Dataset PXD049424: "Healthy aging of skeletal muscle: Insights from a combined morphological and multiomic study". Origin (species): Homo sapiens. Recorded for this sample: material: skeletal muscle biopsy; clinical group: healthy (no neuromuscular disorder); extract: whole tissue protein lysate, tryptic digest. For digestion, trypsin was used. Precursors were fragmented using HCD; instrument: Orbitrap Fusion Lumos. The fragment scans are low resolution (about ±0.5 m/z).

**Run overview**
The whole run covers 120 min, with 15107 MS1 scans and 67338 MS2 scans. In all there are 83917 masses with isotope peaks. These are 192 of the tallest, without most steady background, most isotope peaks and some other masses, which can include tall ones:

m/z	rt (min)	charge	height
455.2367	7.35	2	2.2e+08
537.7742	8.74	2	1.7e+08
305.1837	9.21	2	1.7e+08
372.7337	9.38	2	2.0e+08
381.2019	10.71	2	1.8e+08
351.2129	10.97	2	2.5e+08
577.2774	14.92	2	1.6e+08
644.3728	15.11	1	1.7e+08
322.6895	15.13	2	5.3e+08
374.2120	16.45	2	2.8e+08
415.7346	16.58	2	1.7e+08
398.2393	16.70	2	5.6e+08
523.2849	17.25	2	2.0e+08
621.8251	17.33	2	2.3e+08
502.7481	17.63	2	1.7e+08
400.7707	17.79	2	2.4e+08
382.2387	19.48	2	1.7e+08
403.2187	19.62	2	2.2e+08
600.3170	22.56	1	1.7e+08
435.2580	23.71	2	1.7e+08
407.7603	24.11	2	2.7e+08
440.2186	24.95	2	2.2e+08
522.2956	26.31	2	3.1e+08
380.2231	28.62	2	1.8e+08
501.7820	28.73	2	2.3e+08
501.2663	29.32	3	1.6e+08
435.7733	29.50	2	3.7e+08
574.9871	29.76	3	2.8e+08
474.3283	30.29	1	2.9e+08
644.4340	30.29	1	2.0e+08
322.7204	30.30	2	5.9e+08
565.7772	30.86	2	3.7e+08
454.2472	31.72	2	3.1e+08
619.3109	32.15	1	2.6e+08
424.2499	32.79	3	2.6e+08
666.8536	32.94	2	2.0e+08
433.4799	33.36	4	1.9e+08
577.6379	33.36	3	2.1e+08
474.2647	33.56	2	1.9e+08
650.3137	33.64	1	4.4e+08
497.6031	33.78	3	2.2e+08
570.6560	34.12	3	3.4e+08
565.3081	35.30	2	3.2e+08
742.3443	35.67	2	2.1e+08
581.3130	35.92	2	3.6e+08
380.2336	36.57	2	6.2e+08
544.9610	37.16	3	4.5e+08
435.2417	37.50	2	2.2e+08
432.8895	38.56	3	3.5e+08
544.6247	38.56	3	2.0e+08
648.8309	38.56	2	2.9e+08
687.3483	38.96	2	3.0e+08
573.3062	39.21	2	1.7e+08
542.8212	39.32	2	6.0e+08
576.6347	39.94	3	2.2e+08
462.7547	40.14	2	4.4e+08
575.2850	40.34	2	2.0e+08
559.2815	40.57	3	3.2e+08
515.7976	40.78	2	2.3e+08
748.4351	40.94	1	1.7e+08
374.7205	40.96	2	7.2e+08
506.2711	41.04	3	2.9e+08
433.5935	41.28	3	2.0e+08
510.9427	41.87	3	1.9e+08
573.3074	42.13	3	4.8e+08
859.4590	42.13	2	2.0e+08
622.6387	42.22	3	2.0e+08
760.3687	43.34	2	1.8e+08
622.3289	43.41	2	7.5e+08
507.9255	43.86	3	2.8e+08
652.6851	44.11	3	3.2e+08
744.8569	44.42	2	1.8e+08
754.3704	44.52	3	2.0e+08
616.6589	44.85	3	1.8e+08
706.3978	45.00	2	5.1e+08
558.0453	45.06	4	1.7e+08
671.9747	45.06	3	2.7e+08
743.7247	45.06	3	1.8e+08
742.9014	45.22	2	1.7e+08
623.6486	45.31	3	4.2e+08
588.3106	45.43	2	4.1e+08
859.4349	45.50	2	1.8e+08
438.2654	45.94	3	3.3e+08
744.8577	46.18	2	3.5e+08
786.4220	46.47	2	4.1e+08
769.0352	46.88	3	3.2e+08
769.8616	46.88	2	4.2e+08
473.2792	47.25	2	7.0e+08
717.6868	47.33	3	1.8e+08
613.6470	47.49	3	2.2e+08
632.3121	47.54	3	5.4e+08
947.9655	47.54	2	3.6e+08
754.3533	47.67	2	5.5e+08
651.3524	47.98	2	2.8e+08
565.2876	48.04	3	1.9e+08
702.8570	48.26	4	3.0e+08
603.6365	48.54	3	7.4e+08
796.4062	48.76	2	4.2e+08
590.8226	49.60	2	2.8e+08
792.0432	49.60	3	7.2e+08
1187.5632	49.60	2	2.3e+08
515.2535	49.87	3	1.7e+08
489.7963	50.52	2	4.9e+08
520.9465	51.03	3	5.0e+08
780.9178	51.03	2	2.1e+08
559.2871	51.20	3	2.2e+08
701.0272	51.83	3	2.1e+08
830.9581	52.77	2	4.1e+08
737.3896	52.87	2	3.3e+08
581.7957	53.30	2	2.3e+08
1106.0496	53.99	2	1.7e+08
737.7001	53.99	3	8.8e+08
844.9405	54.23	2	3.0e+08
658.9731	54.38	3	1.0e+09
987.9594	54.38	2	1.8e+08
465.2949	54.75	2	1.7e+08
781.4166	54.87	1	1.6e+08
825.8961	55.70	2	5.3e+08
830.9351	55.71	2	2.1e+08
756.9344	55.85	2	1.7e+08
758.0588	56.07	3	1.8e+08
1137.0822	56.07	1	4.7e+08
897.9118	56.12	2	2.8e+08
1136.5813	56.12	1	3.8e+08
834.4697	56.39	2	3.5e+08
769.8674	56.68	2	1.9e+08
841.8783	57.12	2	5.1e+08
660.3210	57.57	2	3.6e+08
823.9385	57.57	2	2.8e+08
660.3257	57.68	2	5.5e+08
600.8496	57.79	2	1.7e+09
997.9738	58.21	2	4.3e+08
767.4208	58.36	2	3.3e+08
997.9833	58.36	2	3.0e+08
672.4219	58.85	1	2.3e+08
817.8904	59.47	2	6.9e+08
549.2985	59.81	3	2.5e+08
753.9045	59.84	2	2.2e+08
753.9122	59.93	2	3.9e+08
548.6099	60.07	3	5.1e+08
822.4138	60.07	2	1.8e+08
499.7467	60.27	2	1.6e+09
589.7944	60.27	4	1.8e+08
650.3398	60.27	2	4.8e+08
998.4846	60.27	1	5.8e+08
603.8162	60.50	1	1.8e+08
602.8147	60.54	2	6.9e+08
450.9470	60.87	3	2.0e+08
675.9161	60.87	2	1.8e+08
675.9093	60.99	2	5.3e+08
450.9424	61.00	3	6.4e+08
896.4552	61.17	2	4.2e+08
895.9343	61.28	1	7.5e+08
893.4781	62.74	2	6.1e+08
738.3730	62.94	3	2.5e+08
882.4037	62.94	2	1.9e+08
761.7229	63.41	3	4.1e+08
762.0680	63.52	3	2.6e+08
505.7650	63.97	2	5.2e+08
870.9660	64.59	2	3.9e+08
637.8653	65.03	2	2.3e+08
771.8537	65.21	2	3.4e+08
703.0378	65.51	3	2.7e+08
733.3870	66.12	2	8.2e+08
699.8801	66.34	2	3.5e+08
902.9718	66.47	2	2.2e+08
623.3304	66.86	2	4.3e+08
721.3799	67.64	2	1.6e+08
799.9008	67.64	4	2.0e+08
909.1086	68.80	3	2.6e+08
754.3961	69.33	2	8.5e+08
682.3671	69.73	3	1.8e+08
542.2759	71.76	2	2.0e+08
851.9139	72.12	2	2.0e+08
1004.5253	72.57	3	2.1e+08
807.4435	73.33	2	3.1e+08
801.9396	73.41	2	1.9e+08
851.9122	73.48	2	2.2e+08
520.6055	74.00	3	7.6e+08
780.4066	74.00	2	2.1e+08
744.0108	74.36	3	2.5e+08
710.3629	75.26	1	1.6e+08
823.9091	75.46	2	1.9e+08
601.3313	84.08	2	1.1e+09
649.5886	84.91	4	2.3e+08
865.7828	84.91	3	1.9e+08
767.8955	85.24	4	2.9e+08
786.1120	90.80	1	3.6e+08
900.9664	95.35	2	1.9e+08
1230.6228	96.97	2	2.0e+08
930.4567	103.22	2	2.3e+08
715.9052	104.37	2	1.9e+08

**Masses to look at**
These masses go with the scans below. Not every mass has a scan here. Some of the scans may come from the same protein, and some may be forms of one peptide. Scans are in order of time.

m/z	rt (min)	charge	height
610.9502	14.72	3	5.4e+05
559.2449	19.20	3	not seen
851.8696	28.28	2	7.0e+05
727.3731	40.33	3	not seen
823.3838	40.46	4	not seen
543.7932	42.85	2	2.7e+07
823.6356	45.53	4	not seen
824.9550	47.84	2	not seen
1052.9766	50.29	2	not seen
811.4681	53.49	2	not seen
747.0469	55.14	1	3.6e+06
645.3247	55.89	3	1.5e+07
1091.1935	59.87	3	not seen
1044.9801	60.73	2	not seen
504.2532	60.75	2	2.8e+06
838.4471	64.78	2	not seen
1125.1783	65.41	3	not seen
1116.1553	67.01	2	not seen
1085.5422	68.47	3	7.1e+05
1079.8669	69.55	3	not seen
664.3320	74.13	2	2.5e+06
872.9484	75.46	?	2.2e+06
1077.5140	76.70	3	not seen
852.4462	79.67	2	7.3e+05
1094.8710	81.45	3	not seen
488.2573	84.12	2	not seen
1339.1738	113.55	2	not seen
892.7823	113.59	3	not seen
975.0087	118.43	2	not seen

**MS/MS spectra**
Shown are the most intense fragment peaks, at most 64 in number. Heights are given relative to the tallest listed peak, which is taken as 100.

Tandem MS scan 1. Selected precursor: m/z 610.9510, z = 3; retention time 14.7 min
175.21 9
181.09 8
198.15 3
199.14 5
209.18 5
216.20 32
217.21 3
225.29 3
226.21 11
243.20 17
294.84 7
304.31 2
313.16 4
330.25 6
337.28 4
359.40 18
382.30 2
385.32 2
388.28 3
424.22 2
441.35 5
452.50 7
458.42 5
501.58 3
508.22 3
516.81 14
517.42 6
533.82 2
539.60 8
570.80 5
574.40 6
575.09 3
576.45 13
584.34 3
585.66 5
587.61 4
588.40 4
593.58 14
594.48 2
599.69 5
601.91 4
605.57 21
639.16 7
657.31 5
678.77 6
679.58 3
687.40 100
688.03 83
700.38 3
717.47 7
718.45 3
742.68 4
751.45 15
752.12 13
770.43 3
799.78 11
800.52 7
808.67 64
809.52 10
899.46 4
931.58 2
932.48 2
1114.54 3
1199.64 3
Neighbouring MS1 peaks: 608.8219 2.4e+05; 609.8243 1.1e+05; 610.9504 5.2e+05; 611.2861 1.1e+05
Sequences that fit:
#1 SQNKPEDEADEWARR [0.99]
Protein: LIM domain-binding protein 3 (LDB3, O75112)
Marked peaks:
ion	m/z
y1	175.21
y4	588.40
y4^2+	294.84
y5	717.47
y5^2+	359.40
y7^2+	452.50
y8^2+	516.81
y9^2+	574.40
y11^2+	687.40
y12^2+	751.45
y13^2+	808.67
b2	216.20
b3	330.25
b4	458.42
b10	1114.54
y3-17	385.32
b2-18	198.15
b2-17	199.14
b4-17	441.35
y13-18^2+ or y13-17^2+	799.78
y5 isotope	718.45

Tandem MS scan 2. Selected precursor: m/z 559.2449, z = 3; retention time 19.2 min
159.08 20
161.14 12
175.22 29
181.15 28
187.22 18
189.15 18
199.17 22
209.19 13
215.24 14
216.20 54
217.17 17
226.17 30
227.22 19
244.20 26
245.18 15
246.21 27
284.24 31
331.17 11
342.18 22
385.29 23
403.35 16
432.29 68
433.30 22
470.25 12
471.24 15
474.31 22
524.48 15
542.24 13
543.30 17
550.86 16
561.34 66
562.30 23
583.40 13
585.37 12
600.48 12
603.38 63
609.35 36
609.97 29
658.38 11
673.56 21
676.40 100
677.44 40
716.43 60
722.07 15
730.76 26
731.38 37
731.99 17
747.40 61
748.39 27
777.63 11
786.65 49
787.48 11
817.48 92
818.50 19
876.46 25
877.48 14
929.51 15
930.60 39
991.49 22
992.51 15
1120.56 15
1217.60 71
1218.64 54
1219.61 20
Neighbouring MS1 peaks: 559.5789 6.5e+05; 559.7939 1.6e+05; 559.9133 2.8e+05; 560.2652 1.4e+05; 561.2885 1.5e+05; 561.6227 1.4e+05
Relative to scan 1, this peptide measures about 155.12 Da lighter. Recurring here: scan 1's b2 and y1. Moved by the same mass, divided by the ion's charge: that scan's y11^2+ to 609.35 (y10^2+ here), y12^2+ to 673.56 (y11^2+ here), y13^2+ to 730.76 (y12^2+ here).
Sequences that fit:
#1 SQN(deam)KPEDEADEWAR [0.90]
#2 SQ(deam)NKPEDEADEWAR [0.10]
Protein: LIM domain-binding protein 3 (LDB3, O75112)
Marked peaks for the leading candidate:
ion	m/z
y1	175.22
y2	246.21
y3	432.29
y4	561.34
y5	676.40
y6	747.40
y7	876.46
y8	991.49
y9	1120.56
y10	1217.60
y10^2+	609.35
y11^2+	673.56
y12^2+	730.76
b2	216.20
b3	331.17
b8	929.51
y4-18	543.30
y5-18	658.38
y10-18^2+	600.48
y12-18^2+	722.07
b2-17	199.17
imm(W)	159.08
y3 isotope	433.30
y4 isotope	562.30
y5 isotope	677.44
y6 isotope	748.39
y7 isotope	877.48
y8 isotope	992.51
y10 isotope	1218.64

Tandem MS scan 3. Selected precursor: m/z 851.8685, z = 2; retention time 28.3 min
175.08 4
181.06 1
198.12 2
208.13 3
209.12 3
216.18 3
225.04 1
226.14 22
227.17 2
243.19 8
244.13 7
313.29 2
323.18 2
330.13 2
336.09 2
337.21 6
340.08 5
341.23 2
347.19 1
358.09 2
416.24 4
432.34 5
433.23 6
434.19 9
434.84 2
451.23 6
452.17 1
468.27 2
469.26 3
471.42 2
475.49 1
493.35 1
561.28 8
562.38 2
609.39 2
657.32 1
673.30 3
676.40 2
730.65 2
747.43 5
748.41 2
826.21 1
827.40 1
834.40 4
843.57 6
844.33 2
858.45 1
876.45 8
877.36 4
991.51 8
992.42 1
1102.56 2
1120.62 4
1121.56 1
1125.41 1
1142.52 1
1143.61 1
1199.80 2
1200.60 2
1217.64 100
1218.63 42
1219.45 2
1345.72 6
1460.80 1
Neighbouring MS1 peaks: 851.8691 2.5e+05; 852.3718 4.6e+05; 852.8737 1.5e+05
Compared with scan 2, this peptide measures about 27.01 Da heavier. The peaks in common include that scan's y5, y6, y7, y8, y9, y10, y10^2+ and y11^2+. Moved by the same mass: scan 2's b3 to 358.09.
Sequences that fit:
#1 (fo)-SQNKPEDEADEWAR [0.85]
#2 S(fo)QNKPEDEADEWAR [0.05]
Protein: LIM domain-binding protein 3 (LDB3, O75112)
Marked peaks for the leading candidate:
ion	m/z
y1	175.08
y3	432.34
y4	561.28
y5	676.40
y6	747.43
y7	876.45
y8	991.51
y9	1120.62
y10	1217.64
y10^2+	609.39
y11	1345.72
y11^2+	673.30
b2	244.13
b3	358.09
b7	827.40
b10	1142.52
y9-18	1102.56
y10-17	1200.60
b2-18	226.14
b3-18	340.08
b4-18	468.27
b4-17	469.26
a2	216.18
y4 isotope	562.38
y6 isotope	748.41
y7 isotope	877.36
y8 isotope	992.42
y9 isotope	1121.56
y10 isotope	1218.63

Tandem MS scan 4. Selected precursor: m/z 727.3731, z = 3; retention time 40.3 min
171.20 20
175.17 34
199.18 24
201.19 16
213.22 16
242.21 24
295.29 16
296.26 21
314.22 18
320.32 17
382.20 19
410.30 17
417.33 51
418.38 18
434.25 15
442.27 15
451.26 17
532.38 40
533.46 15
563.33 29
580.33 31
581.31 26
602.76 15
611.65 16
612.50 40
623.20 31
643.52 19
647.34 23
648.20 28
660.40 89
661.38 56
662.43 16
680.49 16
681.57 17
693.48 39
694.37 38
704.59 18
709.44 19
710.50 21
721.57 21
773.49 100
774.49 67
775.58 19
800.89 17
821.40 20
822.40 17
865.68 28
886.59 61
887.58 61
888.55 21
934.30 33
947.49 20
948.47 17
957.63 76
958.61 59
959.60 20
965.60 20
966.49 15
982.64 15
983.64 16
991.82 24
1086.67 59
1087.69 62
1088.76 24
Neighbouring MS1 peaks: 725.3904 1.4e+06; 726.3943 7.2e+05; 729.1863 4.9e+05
Sequences that fit:
#1 TPDHEIQGSKEALIQDLER picked at isotope +1 [0.75]
#2 TPDHEIQGSKEALIQ(deam)DLER [0.10]
Protein: Myotilin (MYOT, Q9UBF9)
Marked peaks for the leading candidate:
ion	m/z
y1	175.17
y3	417.33
y4	532.38
y5	660.40
y6	773.49
y7	886.59
y8	957.63
y9	1086.67
b2	199.18
b3	314.22
b4	451.26
b5	580.33
b7	821.40
b9	965.60
b12^2+	647.34
b9-18	947.49
a2	171.20
b6 or y18^3+	693.48
y3 isotope	418.38
y4 isotope	533.46
y8 isotope	958.61
b9 isotope	966.49

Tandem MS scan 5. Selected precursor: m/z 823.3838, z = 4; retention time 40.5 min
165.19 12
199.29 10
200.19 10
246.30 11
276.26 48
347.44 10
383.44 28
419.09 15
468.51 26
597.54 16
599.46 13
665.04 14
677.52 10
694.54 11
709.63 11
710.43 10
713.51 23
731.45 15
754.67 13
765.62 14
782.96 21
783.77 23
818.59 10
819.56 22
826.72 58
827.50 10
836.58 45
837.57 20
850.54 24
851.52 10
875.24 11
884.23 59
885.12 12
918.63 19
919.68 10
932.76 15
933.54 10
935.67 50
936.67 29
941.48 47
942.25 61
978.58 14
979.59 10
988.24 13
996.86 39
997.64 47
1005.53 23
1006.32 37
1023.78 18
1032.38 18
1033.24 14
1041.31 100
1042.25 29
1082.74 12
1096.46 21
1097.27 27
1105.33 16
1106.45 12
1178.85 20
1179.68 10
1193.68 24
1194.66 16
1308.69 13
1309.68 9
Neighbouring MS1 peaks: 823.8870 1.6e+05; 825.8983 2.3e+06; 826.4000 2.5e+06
Sequences that fit:
#1 LLGPQNAAAVFQAQDDSGAQDSQQHNSEHAR [0.99]
Protein: Myotilin (MYOT, Q9UBF9)
Marked peaks:
ion	m/z
y2	246.30
y5	599.46
y6	713.51
y7	850.54
y8	978.58
y10	1193.68
y10^2+	597.54
y11	1308.69
y14^2+	782.96
y15^2+	826.72
y16^2+	884.23
y17^2+	941.48
y18^2+	1005.53
y19^2+	1041.31
y20^2+	1105.33
y21^2+	1178.85
b7	694.54
b8	765.62
b9	836.58
b10	935.67
b11	1082.74
b7-17	677.52
b9-18	818.59
b10-17	918.63
a2	199.29
y3 or b8^2+	383.44
b9 isotope	837.57
y7 isotope	851.52
b10-17 isotope	919.68
b10 isotope	936.67
y8 isotope	979.59
y10 isotope	1194.66
y11 isotope	1309.68

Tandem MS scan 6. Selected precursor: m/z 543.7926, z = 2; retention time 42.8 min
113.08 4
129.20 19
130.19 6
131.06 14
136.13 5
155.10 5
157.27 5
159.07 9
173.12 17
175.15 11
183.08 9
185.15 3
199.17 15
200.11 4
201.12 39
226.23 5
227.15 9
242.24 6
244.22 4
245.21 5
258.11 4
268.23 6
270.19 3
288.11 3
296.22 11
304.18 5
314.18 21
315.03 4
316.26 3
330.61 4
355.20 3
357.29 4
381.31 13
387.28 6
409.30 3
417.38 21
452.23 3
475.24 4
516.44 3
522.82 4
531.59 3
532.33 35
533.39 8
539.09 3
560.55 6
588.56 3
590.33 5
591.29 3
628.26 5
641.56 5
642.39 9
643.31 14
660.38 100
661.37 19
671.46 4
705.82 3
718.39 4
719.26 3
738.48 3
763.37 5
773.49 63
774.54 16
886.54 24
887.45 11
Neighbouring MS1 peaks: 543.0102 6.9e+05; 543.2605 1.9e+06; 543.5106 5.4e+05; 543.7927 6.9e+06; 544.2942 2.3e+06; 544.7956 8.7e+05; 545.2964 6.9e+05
Sequences that fit:
#1 EALIQDLER [0.99]
Protein: Myotilin (MYOT, Q9UBF9)
Marked peaks:
ion	m/z
y1	175.15
y2	304.18
y3	417.38
y4	532.33
y5	660.38
y6	773.49
y6^2+	387.28
y7	886.54
b2	201.12
b3	314.18
y5-17	643.31
b2-18	183.08
b3-18	296.22
b4-18	409.30
a2	173.12
y5-18 or a6	642.39
y4 isotope	533.39
y5 isotope	661.37
y6 isotope	774.54
y7 isotope	887.45

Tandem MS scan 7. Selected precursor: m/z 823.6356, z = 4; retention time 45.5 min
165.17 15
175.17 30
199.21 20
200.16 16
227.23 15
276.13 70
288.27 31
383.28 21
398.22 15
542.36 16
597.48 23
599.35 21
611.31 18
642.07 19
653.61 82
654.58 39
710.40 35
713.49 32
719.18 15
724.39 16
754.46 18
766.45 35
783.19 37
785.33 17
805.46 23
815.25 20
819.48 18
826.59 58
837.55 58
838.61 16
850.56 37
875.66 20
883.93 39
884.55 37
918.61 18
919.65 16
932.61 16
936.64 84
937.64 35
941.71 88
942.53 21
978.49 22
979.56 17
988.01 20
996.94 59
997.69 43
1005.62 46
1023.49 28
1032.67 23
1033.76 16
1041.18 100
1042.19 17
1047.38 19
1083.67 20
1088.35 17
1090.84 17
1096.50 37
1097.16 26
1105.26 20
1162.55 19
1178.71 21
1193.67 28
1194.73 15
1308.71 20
Sequences that fit:
#1 LLGPQN(deam)AAAVFQAQDDSGAQDSQQHNSEHAR [0.45]
#2 LLGPQ(deam)NAAAVFQAQDDSGAQDSQQHNSEHAR [0.40]
#3 LLGPQNAAAVFQAQDDSGAQDSQQHNSEHAR picked at isotope +1 [0.10]
Protein: Myotilin (MYOT, Q9UBF9)
Marked peaks for the leading candidate:
ion	m/z
y1	175.17
y3	383.28
y5	599.35
y6	713.49
y7	850.56
y8	978.49
y10	1193.67
y11	1308.71
y12^2+	719.18
y14^2+	783.19
y15^2+	826.59
y16^2+	883.93
y17^2+	941.71
y18^2+	1005.62
y19^2+	1041.18
y20^2+	1105.26
y21^2+	1178.71
b2	227.23
b8	766.45
b9	837.55
b10	936.64
b11	1083.67
b13^2+	642.07
y17-18^2+	932.61
b10-18	918.61
a2	199.21
y13^2+ or b15-18^2+	754.46
b9 isotope	838.61
b10 isotope	937.64
y8 isotope	979.56

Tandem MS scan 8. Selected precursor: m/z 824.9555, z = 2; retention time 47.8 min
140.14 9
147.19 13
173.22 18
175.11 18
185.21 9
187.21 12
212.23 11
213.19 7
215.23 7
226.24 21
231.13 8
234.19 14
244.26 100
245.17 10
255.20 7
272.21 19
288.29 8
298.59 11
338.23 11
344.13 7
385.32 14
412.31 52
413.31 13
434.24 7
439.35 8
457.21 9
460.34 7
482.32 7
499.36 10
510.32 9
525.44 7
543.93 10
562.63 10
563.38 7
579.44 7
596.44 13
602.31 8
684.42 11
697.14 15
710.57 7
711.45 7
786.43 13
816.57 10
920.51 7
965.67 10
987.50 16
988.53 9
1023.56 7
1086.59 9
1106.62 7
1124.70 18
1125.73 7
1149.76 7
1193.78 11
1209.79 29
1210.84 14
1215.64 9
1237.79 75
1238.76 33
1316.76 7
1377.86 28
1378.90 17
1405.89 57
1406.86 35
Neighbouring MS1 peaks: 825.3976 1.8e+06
Sequences that fit:
#1 (fo)-LDVTARPNQTLPAPK [0.80]
Protein: Myotilin (MYOT, Q9UBF9), if the peptide is right
Marked peaks:
ion	m/z
y1	147.19
y2	244.26
y4	412.31
y5	525.44
y9	965.67
y13^2+	697.14
b4	457.21
b6	684.42
b9	1023.56
b10	1124.70
b11	1237.79
b13	1405.89
y2-18	226.24
b3-18	338.23
b4-18	439.35
b5-18	510.32
b10-18	1106.62
b12-18	1316.76
a11	1209.79
a13	1377.86
y4 isotope	413.31
b10 isotope	1125.73
b11 isotope	1238.76
b13 isotope	1406.86

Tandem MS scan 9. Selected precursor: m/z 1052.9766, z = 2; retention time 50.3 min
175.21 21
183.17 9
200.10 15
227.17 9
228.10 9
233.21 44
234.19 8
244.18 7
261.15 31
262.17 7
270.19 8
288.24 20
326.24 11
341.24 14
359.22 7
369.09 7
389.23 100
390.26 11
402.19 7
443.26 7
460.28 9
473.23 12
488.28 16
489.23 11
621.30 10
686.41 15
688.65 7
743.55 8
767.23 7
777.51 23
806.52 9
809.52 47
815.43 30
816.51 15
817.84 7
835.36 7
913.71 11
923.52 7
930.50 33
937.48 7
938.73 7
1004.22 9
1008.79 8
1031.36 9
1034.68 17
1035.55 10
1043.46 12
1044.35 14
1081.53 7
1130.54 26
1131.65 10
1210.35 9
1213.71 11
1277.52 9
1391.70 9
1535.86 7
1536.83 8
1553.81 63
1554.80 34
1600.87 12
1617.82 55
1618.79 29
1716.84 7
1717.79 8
Sequences that fit:
#1 FIQVPENM(ox)SIDEGRFC(triox)R [0.80]
#2 FIQVP(ox)ENMSIDEGRFC(triox)R [0.10]
Protein: Myotilin (MYOT, Q9UBF9)
Marked peaks for the leading candidate:
ion	m/z
y1	175.21
y2	326.24
y3	473.23
y6	815.43
y7	930.50
y8	1043.46
y9	1130.54
y10	1277.52
y11	1391.70
y13	1617.82
y13^2+	809.52
y14	1716.84
b2	261.15
b3	389.23
b4	488.28
b2-17	244.18
a2	233.21
a4	460.28
y5 or a6	686.41
b3 isotope	390.26
y6 isotope	816.51
y9 isotope	1131.65
y13 isotope	1618.79
y14 isotope	1717.79

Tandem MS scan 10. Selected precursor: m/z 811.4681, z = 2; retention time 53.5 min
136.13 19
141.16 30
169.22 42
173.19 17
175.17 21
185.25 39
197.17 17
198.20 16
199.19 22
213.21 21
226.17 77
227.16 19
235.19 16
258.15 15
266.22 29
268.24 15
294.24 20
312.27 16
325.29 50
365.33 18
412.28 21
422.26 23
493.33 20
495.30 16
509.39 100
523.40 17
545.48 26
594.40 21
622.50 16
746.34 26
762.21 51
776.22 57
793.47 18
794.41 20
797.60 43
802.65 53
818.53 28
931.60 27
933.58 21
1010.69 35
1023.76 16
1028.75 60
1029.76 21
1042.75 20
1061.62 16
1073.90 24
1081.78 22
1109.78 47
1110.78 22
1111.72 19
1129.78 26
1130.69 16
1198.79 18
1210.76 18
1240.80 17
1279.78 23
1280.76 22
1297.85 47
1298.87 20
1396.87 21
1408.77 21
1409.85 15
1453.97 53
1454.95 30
Sequences that fit:
#1 APPVQTPLPVIPHQK [0.90]
Protein: LIM domain-binding protein 3 (LDB3, O75112)
Marked peaks:
ion	m/z
y3	412.28
y4	509.39
y5	622.50
y7	818.53
y8	931.60
y9	1028.75
y10	1129.78
y13	1453.97
y14^2+	776.22
b2	169.22
b3	266.22
b4	365.33
b5	493.33
b6	594.40
b12	1210.76
y2-17	258.15
y11-17	1240.80
a2	141.16
prec-18^2+	802.65
y9 isotope	1029.76
y10 isotope	1130.69
y13 isotope	1454.95

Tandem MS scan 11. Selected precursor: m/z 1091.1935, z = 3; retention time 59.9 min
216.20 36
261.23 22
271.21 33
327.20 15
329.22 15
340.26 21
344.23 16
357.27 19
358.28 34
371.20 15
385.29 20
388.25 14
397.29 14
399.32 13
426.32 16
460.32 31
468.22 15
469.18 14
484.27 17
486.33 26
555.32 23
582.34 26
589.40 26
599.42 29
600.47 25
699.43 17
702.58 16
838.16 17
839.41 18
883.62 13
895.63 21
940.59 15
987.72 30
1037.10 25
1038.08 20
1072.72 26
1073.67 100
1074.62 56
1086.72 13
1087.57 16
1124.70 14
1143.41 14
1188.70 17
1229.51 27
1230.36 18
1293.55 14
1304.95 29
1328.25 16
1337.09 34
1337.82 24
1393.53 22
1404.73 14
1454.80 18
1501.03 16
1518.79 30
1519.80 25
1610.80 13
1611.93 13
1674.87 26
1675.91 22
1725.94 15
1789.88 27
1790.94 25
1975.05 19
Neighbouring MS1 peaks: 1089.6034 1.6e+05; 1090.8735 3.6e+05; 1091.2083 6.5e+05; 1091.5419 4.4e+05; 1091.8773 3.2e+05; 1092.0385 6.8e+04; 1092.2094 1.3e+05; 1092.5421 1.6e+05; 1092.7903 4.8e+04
Sequences that fit:
#1 AAQSQLSQ(deam)GDLVVAIDGVNTDTM(ox)THLEAQNK [0.45]
#2 AAQSQLSQGDLVVAIDGVN(deam)TDTM(ox)THLEAQNK [0.35]
Protein: LIM domain-binding protein 3 (LDB3, O75112), if the peptide is right
Marked peaks for the leading candidate:
ion	m/z
y2	261.23
y4	460.32
y5	589.40
y6	702.58
y7	839.41
y8	940.59
y9	1087.57
y10	1188.70
y12	1404.73
y13	1518.79
y15	1674.87
y15^2+	838.16
y16	1789.88
y16^2+	895.63
y18^2+	987.72
y19^2+	1037.10
y20^2+	1086.72
y21^2+	1143.41
y23^2+	1229.51
y24^2+	1293.55
y25^2+	1337.09
b3	271.21
b4	358.28
b5	486.33
b6	599.42
y3-18	371.20
y25-18^2+	1328.25
b4-18	340.26
b5-18	468.22
b6-17	582.34
y13 isotope	1519.80
y15 isotope	1675.91
y16 isotope	1790.94

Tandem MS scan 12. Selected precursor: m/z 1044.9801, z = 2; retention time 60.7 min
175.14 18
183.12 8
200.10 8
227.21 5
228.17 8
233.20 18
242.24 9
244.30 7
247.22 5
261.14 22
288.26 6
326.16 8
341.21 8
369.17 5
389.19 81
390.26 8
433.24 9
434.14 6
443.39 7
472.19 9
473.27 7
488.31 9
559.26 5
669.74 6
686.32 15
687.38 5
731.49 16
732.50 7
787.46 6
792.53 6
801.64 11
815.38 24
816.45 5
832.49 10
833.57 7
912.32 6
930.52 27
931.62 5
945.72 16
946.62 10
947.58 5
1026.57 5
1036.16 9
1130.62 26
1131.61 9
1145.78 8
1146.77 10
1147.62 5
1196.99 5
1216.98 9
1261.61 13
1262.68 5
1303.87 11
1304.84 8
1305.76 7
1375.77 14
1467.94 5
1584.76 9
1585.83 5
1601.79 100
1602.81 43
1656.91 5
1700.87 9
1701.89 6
Sequences that fit:
#1 FIQVPENMSIDEGRFC(triox)R [0.90]
Protein: Myotilin (MYOT, Q9UBF9)
Marked peaks:
ion	m/z
y1	175.14
y2	326.16
y5	686.32
y6	815.38
y7	930.52
y9	1130.62
y10	1261.61
y11	1375.77
y13	1601.79
y13^2+	801.64
y14	1700.87
b2	261.14
b3	389.19
b4	488.31
y7-18	912.32
y8-17	1026.57
y13-17	1584.76
y13-18^2+	792.53
a2	233.20
prec-18^2+	1036.16
b3 isotope	390.26
y5 isotope	687.38
y6 isotope	816.45
y9 isotope	1131.61
y10 isotope	1262.68
y13-17 isotope	1585.83
y13 isotope	1602.81
y14 isotope	1701.89

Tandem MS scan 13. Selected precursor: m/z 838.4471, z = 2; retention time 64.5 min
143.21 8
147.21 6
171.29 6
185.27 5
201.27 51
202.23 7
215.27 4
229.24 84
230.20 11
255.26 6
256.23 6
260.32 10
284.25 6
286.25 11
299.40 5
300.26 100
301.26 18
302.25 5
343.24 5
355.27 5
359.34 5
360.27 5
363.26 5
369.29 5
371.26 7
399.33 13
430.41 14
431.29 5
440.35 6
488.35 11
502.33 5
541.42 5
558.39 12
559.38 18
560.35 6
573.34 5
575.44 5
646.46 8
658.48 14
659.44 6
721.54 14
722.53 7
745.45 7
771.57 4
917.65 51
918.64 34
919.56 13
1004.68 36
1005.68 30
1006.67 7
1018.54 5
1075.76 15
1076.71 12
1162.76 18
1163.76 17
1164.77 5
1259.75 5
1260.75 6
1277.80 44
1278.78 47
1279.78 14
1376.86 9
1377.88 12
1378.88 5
Sequences that fit:
#1 DLAVDSASPVYQAVIK [0.99]
Protein: LIM domain-binding protein 3 (LDB3, O75112)
Marked peaks:
ion	m/z
y1	147.21
y2	260.32
y3	359.34
y4	430.41
y5	558.39
y6	721.54
y8	917.65
y9	1004.68
y10	1075.76
y11	1162.76
y12	1277.80
y13	1376.86
b2	229.24
b3	300.26
b4	399.33
y5-17	541.42
y12-18	1259.75
y12-17	1260.75
a2	201.27
a4	371.26
a6	573.34
y4 isotope	431.29
y6 isotope	722.53
y8 isotope	918.64
y10 isotope	1076.71

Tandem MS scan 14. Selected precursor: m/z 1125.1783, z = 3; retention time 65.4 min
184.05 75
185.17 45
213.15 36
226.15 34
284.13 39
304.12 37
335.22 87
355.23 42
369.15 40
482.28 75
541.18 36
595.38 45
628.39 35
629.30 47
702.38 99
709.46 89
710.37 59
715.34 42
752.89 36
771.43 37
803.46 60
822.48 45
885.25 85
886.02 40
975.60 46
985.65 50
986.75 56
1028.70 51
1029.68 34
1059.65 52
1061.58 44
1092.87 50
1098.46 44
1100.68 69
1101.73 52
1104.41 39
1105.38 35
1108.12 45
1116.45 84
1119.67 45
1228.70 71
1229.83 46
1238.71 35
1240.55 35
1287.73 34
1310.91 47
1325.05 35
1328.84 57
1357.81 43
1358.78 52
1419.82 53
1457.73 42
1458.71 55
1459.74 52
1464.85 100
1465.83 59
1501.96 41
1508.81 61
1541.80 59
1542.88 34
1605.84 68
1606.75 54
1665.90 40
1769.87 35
Sequences that fit:
#1 KPFGNSLFHM(ox)EDGEPYC(triox)EKDYINLFSTK [0.85]
Protein: LIM domain-binding protein 3 (LDB3, O75112)
Marked peaks:
ion	m/z
y3	335.22
y4	482.28
y5	595.38
y6	709.46
y7	822.48
y8	985.65
y9	1100.68
y10	1228.70
y11	1357.81
y12	1508.81
y14^2+	885.25
b2	226.15
b9	1028.70
b12	1419.82
b14	1605.84
b14^2+	803.46
b13-18	1458.71
b9 isotope	1029.68
y9 isotope	1101.73
y10 isotope	1229.83
b13-18 isotope	1459.74
b14 isotope	1606.75

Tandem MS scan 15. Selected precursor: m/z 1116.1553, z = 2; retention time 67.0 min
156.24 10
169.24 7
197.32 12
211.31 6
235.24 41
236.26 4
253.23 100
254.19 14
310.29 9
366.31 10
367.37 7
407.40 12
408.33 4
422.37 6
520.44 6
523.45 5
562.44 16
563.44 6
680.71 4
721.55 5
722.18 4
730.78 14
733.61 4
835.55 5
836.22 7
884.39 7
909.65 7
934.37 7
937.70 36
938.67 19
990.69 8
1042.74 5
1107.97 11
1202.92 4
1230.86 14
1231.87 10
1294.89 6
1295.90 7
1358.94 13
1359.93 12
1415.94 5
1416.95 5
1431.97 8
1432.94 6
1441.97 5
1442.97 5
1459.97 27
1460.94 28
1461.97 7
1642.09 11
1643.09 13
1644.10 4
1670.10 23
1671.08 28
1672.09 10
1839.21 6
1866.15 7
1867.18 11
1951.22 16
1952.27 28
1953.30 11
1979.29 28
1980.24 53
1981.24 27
Sequences that fit:
#1 RPIPISTTAPPVQTPLPVIPH [0.99]
Protein: LIM domain-binding protein 3 (LDB3, O75112)
Marked peaks:
ion	m/z
y1	156.24
y2	253.23
y3	366.31
y5	562.44
y12	1294.89
b3	367.37
b9	937.70
b12	1230.86
b13	1358.94
b14	1459.97
b14^2+	730.78
b16	1670.10
b18	1866.15
b19	1979.29
y2-18	235.24
b14-18	1441.97
b14-17	1442.97
a9	909.65
a12	1202.92
a14	1431.97
a16	1642.09
a19	1951.22
y5 isotope	563.44
b9 isotope	938.67
b12 isotope	1231.87
b13 isotope	1359.93
b14 isotope	1460.94
b16 isotope	1671.08

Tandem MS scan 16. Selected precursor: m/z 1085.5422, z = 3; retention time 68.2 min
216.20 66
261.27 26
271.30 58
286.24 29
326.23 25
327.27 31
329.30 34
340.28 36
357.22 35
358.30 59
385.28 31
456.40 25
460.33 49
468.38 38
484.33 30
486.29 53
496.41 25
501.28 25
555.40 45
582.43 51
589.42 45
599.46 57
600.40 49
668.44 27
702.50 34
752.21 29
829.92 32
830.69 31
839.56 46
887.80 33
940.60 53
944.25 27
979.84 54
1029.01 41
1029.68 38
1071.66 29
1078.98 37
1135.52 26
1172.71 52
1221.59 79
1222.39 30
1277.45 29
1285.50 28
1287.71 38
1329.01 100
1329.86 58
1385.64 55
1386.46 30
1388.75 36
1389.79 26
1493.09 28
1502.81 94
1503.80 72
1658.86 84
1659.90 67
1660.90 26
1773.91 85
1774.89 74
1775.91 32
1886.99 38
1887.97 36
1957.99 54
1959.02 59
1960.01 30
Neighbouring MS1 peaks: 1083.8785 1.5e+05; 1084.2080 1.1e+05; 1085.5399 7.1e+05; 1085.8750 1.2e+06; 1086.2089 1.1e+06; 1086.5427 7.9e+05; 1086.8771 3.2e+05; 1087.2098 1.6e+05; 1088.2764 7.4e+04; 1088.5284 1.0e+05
Sequences that fit:
#1 AAQSQLSQGDLVVAIDGVNTDTMTHLEAQNK [0.99]
Protein: LIM domain-binding protein 3 (LDB3, O75112)
Marked peaks:
ion	m/z
y2	261.27
y4	460.33
y5	589.42
y6	702.50
y7	839.56
y8	940.60
y9	1071.66
y10	1172.71
y11	1287.71
y12	1388.75
y13	1502.81
y13^2+	752.21
y15	1658.86
y15^2+	829.92
y16	1773.91
y16^2+	887.80
y17	1886.99
y17^2+	944.25
y18	1957.99
y18^2+	979.84
y19^2+	1029.01
y21^2+	1135.52
y23^2+	1221.59
y24^2+	1285.50
y25^2+	1329.01
y26^2+	1385.64
y28^2+	1493.09
b3	271.30
b4	358.30
b5	486.29
b6	599.46
b25^2+	1277.45
b4-18	340.28
b6-17	582.43
b7-18	668.44
y12 isotope	1389.79
y13 isotope	1503.80
y15 isotope	1659.90
y16 isotope	1774.89
y17 isotope	1887.97
y18 isotope	1959.02

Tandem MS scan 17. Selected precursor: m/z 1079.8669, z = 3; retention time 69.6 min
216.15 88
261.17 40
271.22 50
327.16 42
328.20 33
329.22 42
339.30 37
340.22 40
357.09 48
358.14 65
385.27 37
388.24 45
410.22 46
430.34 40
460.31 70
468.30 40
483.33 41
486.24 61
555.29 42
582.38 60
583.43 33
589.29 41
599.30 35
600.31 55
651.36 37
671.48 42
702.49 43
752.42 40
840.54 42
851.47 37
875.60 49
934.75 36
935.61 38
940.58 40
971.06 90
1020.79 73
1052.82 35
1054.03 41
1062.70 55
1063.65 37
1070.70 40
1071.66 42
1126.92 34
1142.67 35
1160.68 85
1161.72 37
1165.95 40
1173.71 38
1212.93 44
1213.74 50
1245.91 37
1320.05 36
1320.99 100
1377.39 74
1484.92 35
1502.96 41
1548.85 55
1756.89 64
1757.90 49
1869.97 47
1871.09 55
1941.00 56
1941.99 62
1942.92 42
Relative to scan 16, this peptide measures about 17.03 Da lighter. Recurring here: that scan's b5, b6, y2, y4, y5, y6, y8 and y9. Moved by the same mass, divided by the ion's charge: that scan's y16 to 1756.89, y17 to 1869.97, y17^2+ to 935.61, y18 to 1941.00, y18^2+ to 971.06.
Sequences that fit:
#1 AAQSQLSQGDLVVAIDGVN(-nh3)TDTMTHLEAQNK [0.50]
Protein: LIM domain-binding protein 3 (LDB3, O75112), if the peptide is right
Marked peaks:
ion	m/z
y2	261.17
y4	460.31
y5	589.29
y6	702.49
y8	940.58
y9	1071.66
y16	1756.89
y17	1869.97
y17^2+	935.61
y18	1941.00
y18^2+	971.06
y19^2+	1020.79
y21^2+	1126.92
y23^2+	1212.93
y25^2+	1320.05
b3	271.22
b5	486.24
b6	599.30
b4-18	340.22
b5-18	468.30
b6-17	582.38
y16 isotope	1757.90
y17 isotope	1871.09
y18 isotope	1941.99

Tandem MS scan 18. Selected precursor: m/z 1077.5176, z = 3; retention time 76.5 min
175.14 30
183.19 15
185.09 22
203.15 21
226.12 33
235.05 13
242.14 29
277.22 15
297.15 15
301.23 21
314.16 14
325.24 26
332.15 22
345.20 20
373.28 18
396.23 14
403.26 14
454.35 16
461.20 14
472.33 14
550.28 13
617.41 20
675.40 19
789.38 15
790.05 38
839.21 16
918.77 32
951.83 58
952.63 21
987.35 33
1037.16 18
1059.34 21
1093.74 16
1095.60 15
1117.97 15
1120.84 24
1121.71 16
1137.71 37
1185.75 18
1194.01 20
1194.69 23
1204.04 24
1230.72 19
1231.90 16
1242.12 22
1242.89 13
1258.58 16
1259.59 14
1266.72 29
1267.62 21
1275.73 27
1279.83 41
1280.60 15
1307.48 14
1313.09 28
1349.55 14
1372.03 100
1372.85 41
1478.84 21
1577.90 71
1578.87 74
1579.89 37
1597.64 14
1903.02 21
Sequences that fit:
#1 AMDDTFYLSNVAPQVPHLNQN(deam)AWNNLEK [0.35]
#2 AMDDTFYLSNVAPQVPHLNQ(deam)NAWNNLEK [0.30]
#3 AMDDTFYLSNVAPQVPHLN(deam)QNAWNNLEK [0.10]
#4 AMDDTFYLSNVAPQ(deam)VPHLNQNAWNNLEK [0.10]
Protein: Endonuclease G, mitochondrial (ENDOG, Q14249)
Marked peaks for the leading candidate:
ion	m/z
y5	617.41
y13^2+	790.05
y16	1903.02
y16^2+	951.83
y17^2+	987.35
y18^2+	1037.16
y20^2+	1137.71
y21^2+	1194.01
y22^2+	1275.73
y23^2+	1349.55
b2	203.15
b23^2+	1307.48
y22-18^2+	1266.72
b2-18	185.09
a2	175.14

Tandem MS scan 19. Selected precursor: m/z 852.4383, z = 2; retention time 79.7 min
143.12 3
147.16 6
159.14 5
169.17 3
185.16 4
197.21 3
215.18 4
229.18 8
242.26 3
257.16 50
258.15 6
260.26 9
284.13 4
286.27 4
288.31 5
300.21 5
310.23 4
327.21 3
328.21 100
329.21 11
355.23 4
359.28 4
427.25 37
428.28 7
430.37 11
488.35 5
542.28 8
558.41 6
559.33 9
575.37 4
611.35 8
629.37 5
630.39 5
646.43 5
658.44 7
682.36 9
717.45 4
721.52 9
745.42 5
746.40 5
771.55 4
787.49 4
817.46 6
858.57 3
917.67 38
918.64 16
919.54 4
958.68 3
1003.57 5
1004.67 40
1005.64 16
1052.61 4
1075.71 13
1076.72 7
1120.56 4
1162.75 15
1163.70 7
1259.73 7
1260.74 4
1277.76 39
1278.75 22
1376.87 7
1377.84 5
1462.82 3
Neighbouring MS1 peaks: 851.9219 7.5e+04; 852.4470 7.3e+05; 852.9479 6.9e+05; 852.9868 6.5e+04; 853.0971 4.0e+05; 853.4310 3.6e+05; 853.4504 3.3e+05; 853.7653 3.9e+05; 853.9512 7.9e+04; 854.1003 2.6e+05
Relative to scan 13, the neutral mass is about 27.98 Da heavier. Shared peaks include scan 13's y5, y6, y8, y9, y10, y11, y12 and y13. Shifted by that mass: that scan's b2 to 257.16, b3 to 328.21, b4 to 427.25.
Sequences that fit:
#1 (fo)-DLAVDSASPVYQAVIK [0.85]
Protein: LIM domain-binding protein 3 (LDB3, O75112)
Marked peaks:
ion	m/z
y1	147.16
y2	260.26
y3	359.28
y4	430.37
y5	558.41
y6	721.52
y8	917.67
y9	1004.67
y10	1075.71
y11	1162.75
y12	1277.76
y13	1376.87
b2	257.16
b3	328.21
b4	427.25
b5	542.28
b6	629.37
b8	787.49
y2-18	242.26
y12-18	1259.73
b3-18	310.23
b6-18	611.35
b7-18	682.36
a2	229.18
a3	300.21
b4 isotope	428.28
y8 isotope	918.64
y9 isotope	1005.64
y10 isotope	1076.72
y11 isotope	1163.70
y12 isotope	1278.75
y13 isotope	1377.84

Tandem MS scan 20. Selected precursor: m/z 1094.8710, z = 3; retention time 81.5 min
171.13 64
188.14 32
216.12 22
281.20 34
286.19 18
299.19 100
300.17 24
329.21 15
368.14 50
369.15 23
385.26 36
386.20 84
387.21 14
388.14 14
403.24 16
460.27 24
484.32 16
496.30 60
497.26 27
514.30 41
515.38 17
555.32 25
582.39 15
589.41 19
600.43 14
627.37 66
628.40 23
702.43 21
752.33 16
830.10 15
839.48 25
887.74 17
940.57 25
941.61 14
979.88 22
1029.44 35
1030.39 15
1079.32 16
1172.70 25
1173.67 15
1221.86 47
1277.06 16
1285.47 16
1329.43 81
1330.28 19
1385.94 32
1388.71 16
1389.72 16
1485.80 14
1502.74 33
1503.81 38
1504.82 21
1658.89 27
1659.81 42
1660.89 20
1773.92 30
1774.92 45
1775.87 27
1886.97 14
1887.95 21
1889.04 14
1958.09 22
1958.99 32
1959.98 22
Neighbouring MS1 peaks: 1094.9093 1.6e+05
Compared with scan 16, this peptide measures about 27.99 Da heavier. Recurring here: that scan's y15^2+, y16, y16^2+, y17, y18, y18^2+, y19^2+ and y24^2+. Moved by the same mass: that scan's b3 to 299.19, b4 to 386.20, b5 to 514.30, b6 to 627.37.
Sequences that fit:
#1 (fo)-AAQSQLSQGDLVVAIDGVNTDTMTHLEAQNK [0.90]
Protein: LIM domain-binding protein 3 (LDB3, O75112)
Marked peaks:
ion	m/z
y4	460.27
y5	589.41
y6	702.43
y7	839.48
y8	940.57
y10	1172.70
y12	1388.71
y13	1502.74
y15	1658.89
y15^2+	830.10
y16	1773.92
y16^2+	887.74
y17	1886.97
y18	1958.09
y18^2+	979.88
y19^2+	1029.44
y24^2+	1285.47
b2	171.13
b3	299.19
b4	386.20
b5	514.30
b6	627.37
y13-17	1485.80
b3-18	281.20
b4-18	368.14
b5-18	496.30
b4 isotope	387.21
b5 isotope	515.38
b6 isotope	628.40
y8 isotope	941.61
y10 isotope	1173.67
y12 isotope	1389.72
y18 isotope	1958.99

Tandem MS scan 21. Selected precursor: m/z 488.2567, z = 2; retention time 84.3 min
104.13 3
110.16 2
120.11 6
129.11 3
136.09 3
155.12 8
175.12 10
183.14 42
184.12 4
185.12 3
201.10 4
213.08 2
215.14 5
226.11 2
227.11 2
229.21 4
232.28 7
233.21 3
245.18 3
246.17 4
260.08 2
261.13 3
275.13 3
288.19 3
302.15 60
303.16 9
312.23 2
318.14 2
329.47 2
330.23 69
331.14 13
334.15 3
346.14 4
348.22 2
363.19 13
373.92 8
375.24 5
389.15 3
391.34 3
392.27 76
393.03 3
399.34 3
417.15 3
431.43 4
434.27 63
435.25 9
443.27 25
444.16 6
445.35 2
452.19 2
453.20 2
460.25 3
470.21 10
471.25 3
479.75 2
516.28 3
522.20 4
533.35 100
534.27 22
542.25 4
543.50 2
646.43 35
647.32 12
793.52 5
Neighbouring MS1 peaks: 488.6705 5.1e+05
Sequences that fit:
#1 (fo)-GPFLVAMGR [0.90]
Protein: LIM domain-binding protein 3 (LDB3, O75112)
Marked peaks:
ion	m/z
y1	175.12
y2	232.28
y3	363.19
y4	434.27
y5	533.35
y6	646.43
y7	793.52
b2	183.14
b3	330.23
b4	443.27
y2-17	215.14
y5-17	516.28
b3-18	312.23
a2	155.12
a3	302.15
imm(M)	104.13
imm(F)	120.11
y4 isotope	435.25
b4 isotope	444.16
y5 isotope	534.27
y6 isotope	647.32

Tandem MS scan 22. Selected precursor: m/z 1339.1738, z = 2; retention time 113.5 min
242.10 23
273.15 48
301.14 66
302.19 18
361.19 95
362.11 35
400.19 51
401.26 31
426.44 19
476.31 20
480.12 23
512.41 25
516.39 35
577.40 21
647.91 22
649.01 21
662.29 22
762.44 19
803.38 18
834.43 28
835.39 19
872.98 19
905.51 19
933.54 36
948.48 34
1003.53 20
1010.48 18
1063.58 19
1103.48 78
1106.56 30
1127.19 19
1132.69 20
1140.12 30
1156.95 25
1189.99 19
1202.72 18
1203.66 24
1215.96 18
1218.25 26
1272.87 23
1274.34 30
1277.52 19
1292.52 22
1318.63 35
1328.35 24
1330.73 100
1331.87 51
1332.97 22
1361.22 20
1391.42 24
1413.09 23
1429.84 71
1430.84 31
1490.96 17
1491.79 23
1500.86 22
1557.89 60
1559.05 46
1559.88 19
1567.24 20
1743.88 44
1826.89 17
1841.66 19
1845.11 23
Sequences that fit:
#1 NWVPTAYTWGAVGAVGLVWATDWR picked at isotope +1 [0.99]
Protein: Cytochrome b-c1 complex subunit 10 (UQCR11, O14957)
Marked peaks:
ion	m/z
y2	361.19
y3	476.31
y4	577.40
y6	834.43
y9	1103.48
y10	1202.72
y12	1330.73
y13	1429.84
y14	1500.86
y15	1557.89
y16	1743.88
y17	1845.11
b2	301.14
b3	400.19
y17-18	1826.89
y23-18^2+	1272.87
b4-17	480.12
a2	273.15
a8	905.51
y7 or b8	933.54
y6 isotope	835.39
y12 isotope	1331.87
y13 isotope	1430.84
y15 isotope	1559.05

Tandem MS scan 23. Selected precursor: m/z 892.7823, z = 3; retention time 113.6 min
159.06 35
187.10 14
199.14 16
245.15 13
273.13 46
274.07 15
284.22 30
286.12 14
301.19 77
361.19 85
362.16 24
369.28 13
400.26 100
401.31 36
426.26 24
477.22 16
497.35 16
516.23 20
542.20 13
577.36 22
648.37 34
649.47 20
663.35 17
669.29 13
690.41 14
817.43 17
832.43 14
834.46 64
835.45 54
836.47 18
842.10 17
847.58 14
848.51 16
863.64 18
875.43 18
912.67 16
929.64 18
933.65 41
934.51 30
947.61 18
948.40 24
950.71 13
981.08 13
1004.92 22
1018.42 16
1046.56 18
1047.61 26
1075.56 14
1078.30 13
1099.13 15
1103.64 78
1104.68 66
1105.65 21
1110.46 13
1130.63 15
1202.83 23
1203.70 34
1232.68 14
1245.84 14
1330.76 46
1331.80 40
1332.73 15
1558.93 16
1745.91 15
Sequences that fit:
#1 NWVPTAYTWGAVGAVGLVWATDWR [0.99]
Protein: Cytochrome b-c1 complex subunit 10 (UQCR11, O14957)
Marked peaks:
ion	m/z
y2	361.19
y4	577.36
y5	648.37
y6	834.46
y8	1046.56
y9	1103.64
y10	1202.83
y12	1330.76
y18^2+	1004.92
b2	301.19
b3	400.26
b4	497.35
b6	669.29
b7	832.43
y6-17	817.43
b2-17	284.22
a2	273.13
b17-18^2+ or y16-18^2+	863.64
y7 or b8	933.65
imm(W)	159.06
y2 isotope	362.16
b3 isotope	401.31
y9 isotope	1104.68
y12 isotope	1331.80

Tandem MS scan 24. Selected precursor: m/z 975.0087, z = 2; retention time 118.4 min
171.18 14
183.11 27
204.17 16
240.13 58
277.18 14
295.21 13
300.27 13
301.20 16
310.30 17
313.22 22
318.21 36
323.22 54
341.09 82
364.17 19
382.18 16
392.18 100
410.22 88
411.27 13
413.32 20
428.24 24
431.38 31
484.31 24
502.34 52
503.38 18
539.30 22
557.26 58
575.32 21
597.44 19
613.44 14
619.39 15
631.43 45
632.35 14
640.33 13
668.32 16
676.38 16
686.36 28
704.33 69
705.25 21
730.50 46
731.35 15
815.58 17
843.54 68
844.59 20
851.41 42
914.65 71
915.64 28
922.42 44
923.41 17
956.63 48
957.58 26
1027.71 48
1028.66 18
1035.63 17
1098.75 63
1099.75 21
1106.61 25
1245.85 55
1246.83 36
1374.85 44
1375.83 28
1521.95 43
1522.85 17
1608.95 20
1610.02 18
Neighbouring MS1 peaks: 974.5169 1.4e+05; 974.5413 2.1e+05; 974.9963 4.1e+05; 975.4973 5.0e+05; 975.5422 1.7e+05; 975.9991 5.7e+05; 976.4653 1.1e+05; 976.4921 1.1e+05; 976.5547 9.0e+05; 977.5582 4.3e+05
Sequences that fit:
#1 (fo)-GPGTSFEFALAIVEALNGK [0.90]
Protein: Parkinson disease protein 7 (PARK7, Q99497)
Marked peaks:
ion	m/z
y2	204.17
y3	318.21
y4	431.38
y5	502.34
y6	631.43
y7	730.50
y8	843.54
y9	914.65
y10	1027.71
y11	1098.75
y12	1245.85
y13	1374.85
y14	1521.95
y15	1608.95
b2	183.11
b3	240.13
b4	341.09
b5	428.24
b6	575.32
b7	704.33
b8	851.41
b9	922.42
b10	1035.63
b11	1106.61
y3-18	300.27
y3-17	301.20
y4-18	413.32
y5-18	484.31
y6-18	613.44
b4-18	323.22
b5-18	410.22
b6-18	557.26
b7-18	686.36
a4	313.22
a7	676.38
b5-18 isotope	411.27
y5 isotope	503.38
y6 isotope	632.35
b7 isotope	705.25
y7 isotope	731.35
y8 isotope	844.59
y9 isotope	915.64
b9 isotope	923.41
y10 isotope	1028.66
y11 isotope	1099.75
y12 isotope	1246.83
y13 isotope	1375.83
y14 isotope	1522.85
y15 isotope	1610.02

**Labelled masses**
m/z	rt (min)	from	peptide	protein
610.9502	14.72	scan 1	SQNKPEDEADEWARR	LDB3
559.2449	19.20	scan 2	SQN(deam)KPEDEADEWAR (site uncertain)	LDB3
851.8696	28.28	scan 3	(fo)-SQNKPEDEADEWAR (site uncertain)	LDB3
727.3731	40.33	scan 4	TPDHEIQGSKEALIQDLER picked at isotope +1 (modification uncertain)	MYOT
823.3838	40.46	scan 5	LLGPQNAAAVFQAQDDSGAQDSQQHNSEHAR	MYOT
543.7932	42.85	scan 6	EALIQDLER	MYOT
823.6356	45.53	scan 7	LLGPQN(deam)AAAVFQAQDDSGAQDSQQHNSEHAR (modification uncertain)	MYOT
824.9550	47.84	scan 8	(fo)-LDVTARPNQTLPAPK (uncertain)	MYOT, if the peptide is right
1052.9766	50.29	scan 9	FIQVPENM(ox)SIDEGRFC(triox)R (site uncertain)	MYOT
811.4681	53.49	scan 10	APPVQTPLPVIPHQK	LDB3
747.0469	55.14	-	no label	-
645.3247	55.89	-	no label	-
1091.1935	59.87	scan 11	AAQSQLSQ(deam)GDLVVAIDGVNTDTM(ox)THLEAQNK (only a guess)	LDB3, if the peptide is right
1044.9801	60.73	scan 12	FIQVPENMSIDEGRFC(triox)R	MYOT
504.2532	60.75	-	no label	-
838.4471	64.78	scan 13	DLAVDSASPVYQAVIK	LDB3
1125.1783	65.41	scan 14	KPFGNSLFHM(ox)EDGEPYC(triox)EKDYINLFSTK	LDB3
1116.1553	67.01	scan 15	RPIPISTTAPPVQTPLPVIPH	LDB3
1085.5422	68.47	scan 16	AAQSQLSQGDLVVAIDGVNTDTMTHLEAQNK	LDB3
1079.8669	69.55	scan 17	AAQSQLSQGDLVVAIDGVN(-nh3)TDTMTHLEAQNK (uncertain)	LDB3, if the peptide is right
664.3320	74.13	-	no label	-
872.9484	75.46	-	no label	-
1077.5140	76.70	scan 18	AMDDTFYLSNVAPQVPHLNQN(deam)AWNNLEK (site uncertain)	ENDOG
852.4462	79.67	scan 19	(fo)-DLAVDSASPVYQAVIK	LDB3
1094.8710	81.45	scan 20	(fo)-AAQSQLSQGDLVVAIDGVNTDTMTHLEAQNK	LDB3
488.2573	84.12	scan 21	(fo)-GPFLVAMGR	LDB3
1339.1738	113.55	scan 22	NWVPTAYTWGAVGAVGLVWATDWR picked at isotope +1	UQCR11
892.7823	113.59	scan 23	NWVPTAYTWGAVGAVGLVWATDWR	UQCR11
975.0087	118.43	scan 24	(fo)-GPGTSFEFALAIVEALNGK	PARK7

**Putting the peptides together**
- Scans 1, 2, 3, 10, 13, 14, 15, 16, 19, 20 and 21: 8 peptides of LIM domain-binding protein 3 (LDB3, O75112). These scans cover residues 38-68, 85-107, 236-266, 560-568 and 641-668 of its 727 residues. Scans 11 and 17 may belong here too.
- Scans 4, 5, 6, 7, 9 and 12: 4 peptides of Myotilin (MYOT, Q9UBF9). These scans cover residues 145-163, 189-219 and 252-268 of its 498 residues. Scan 8 may belong here too.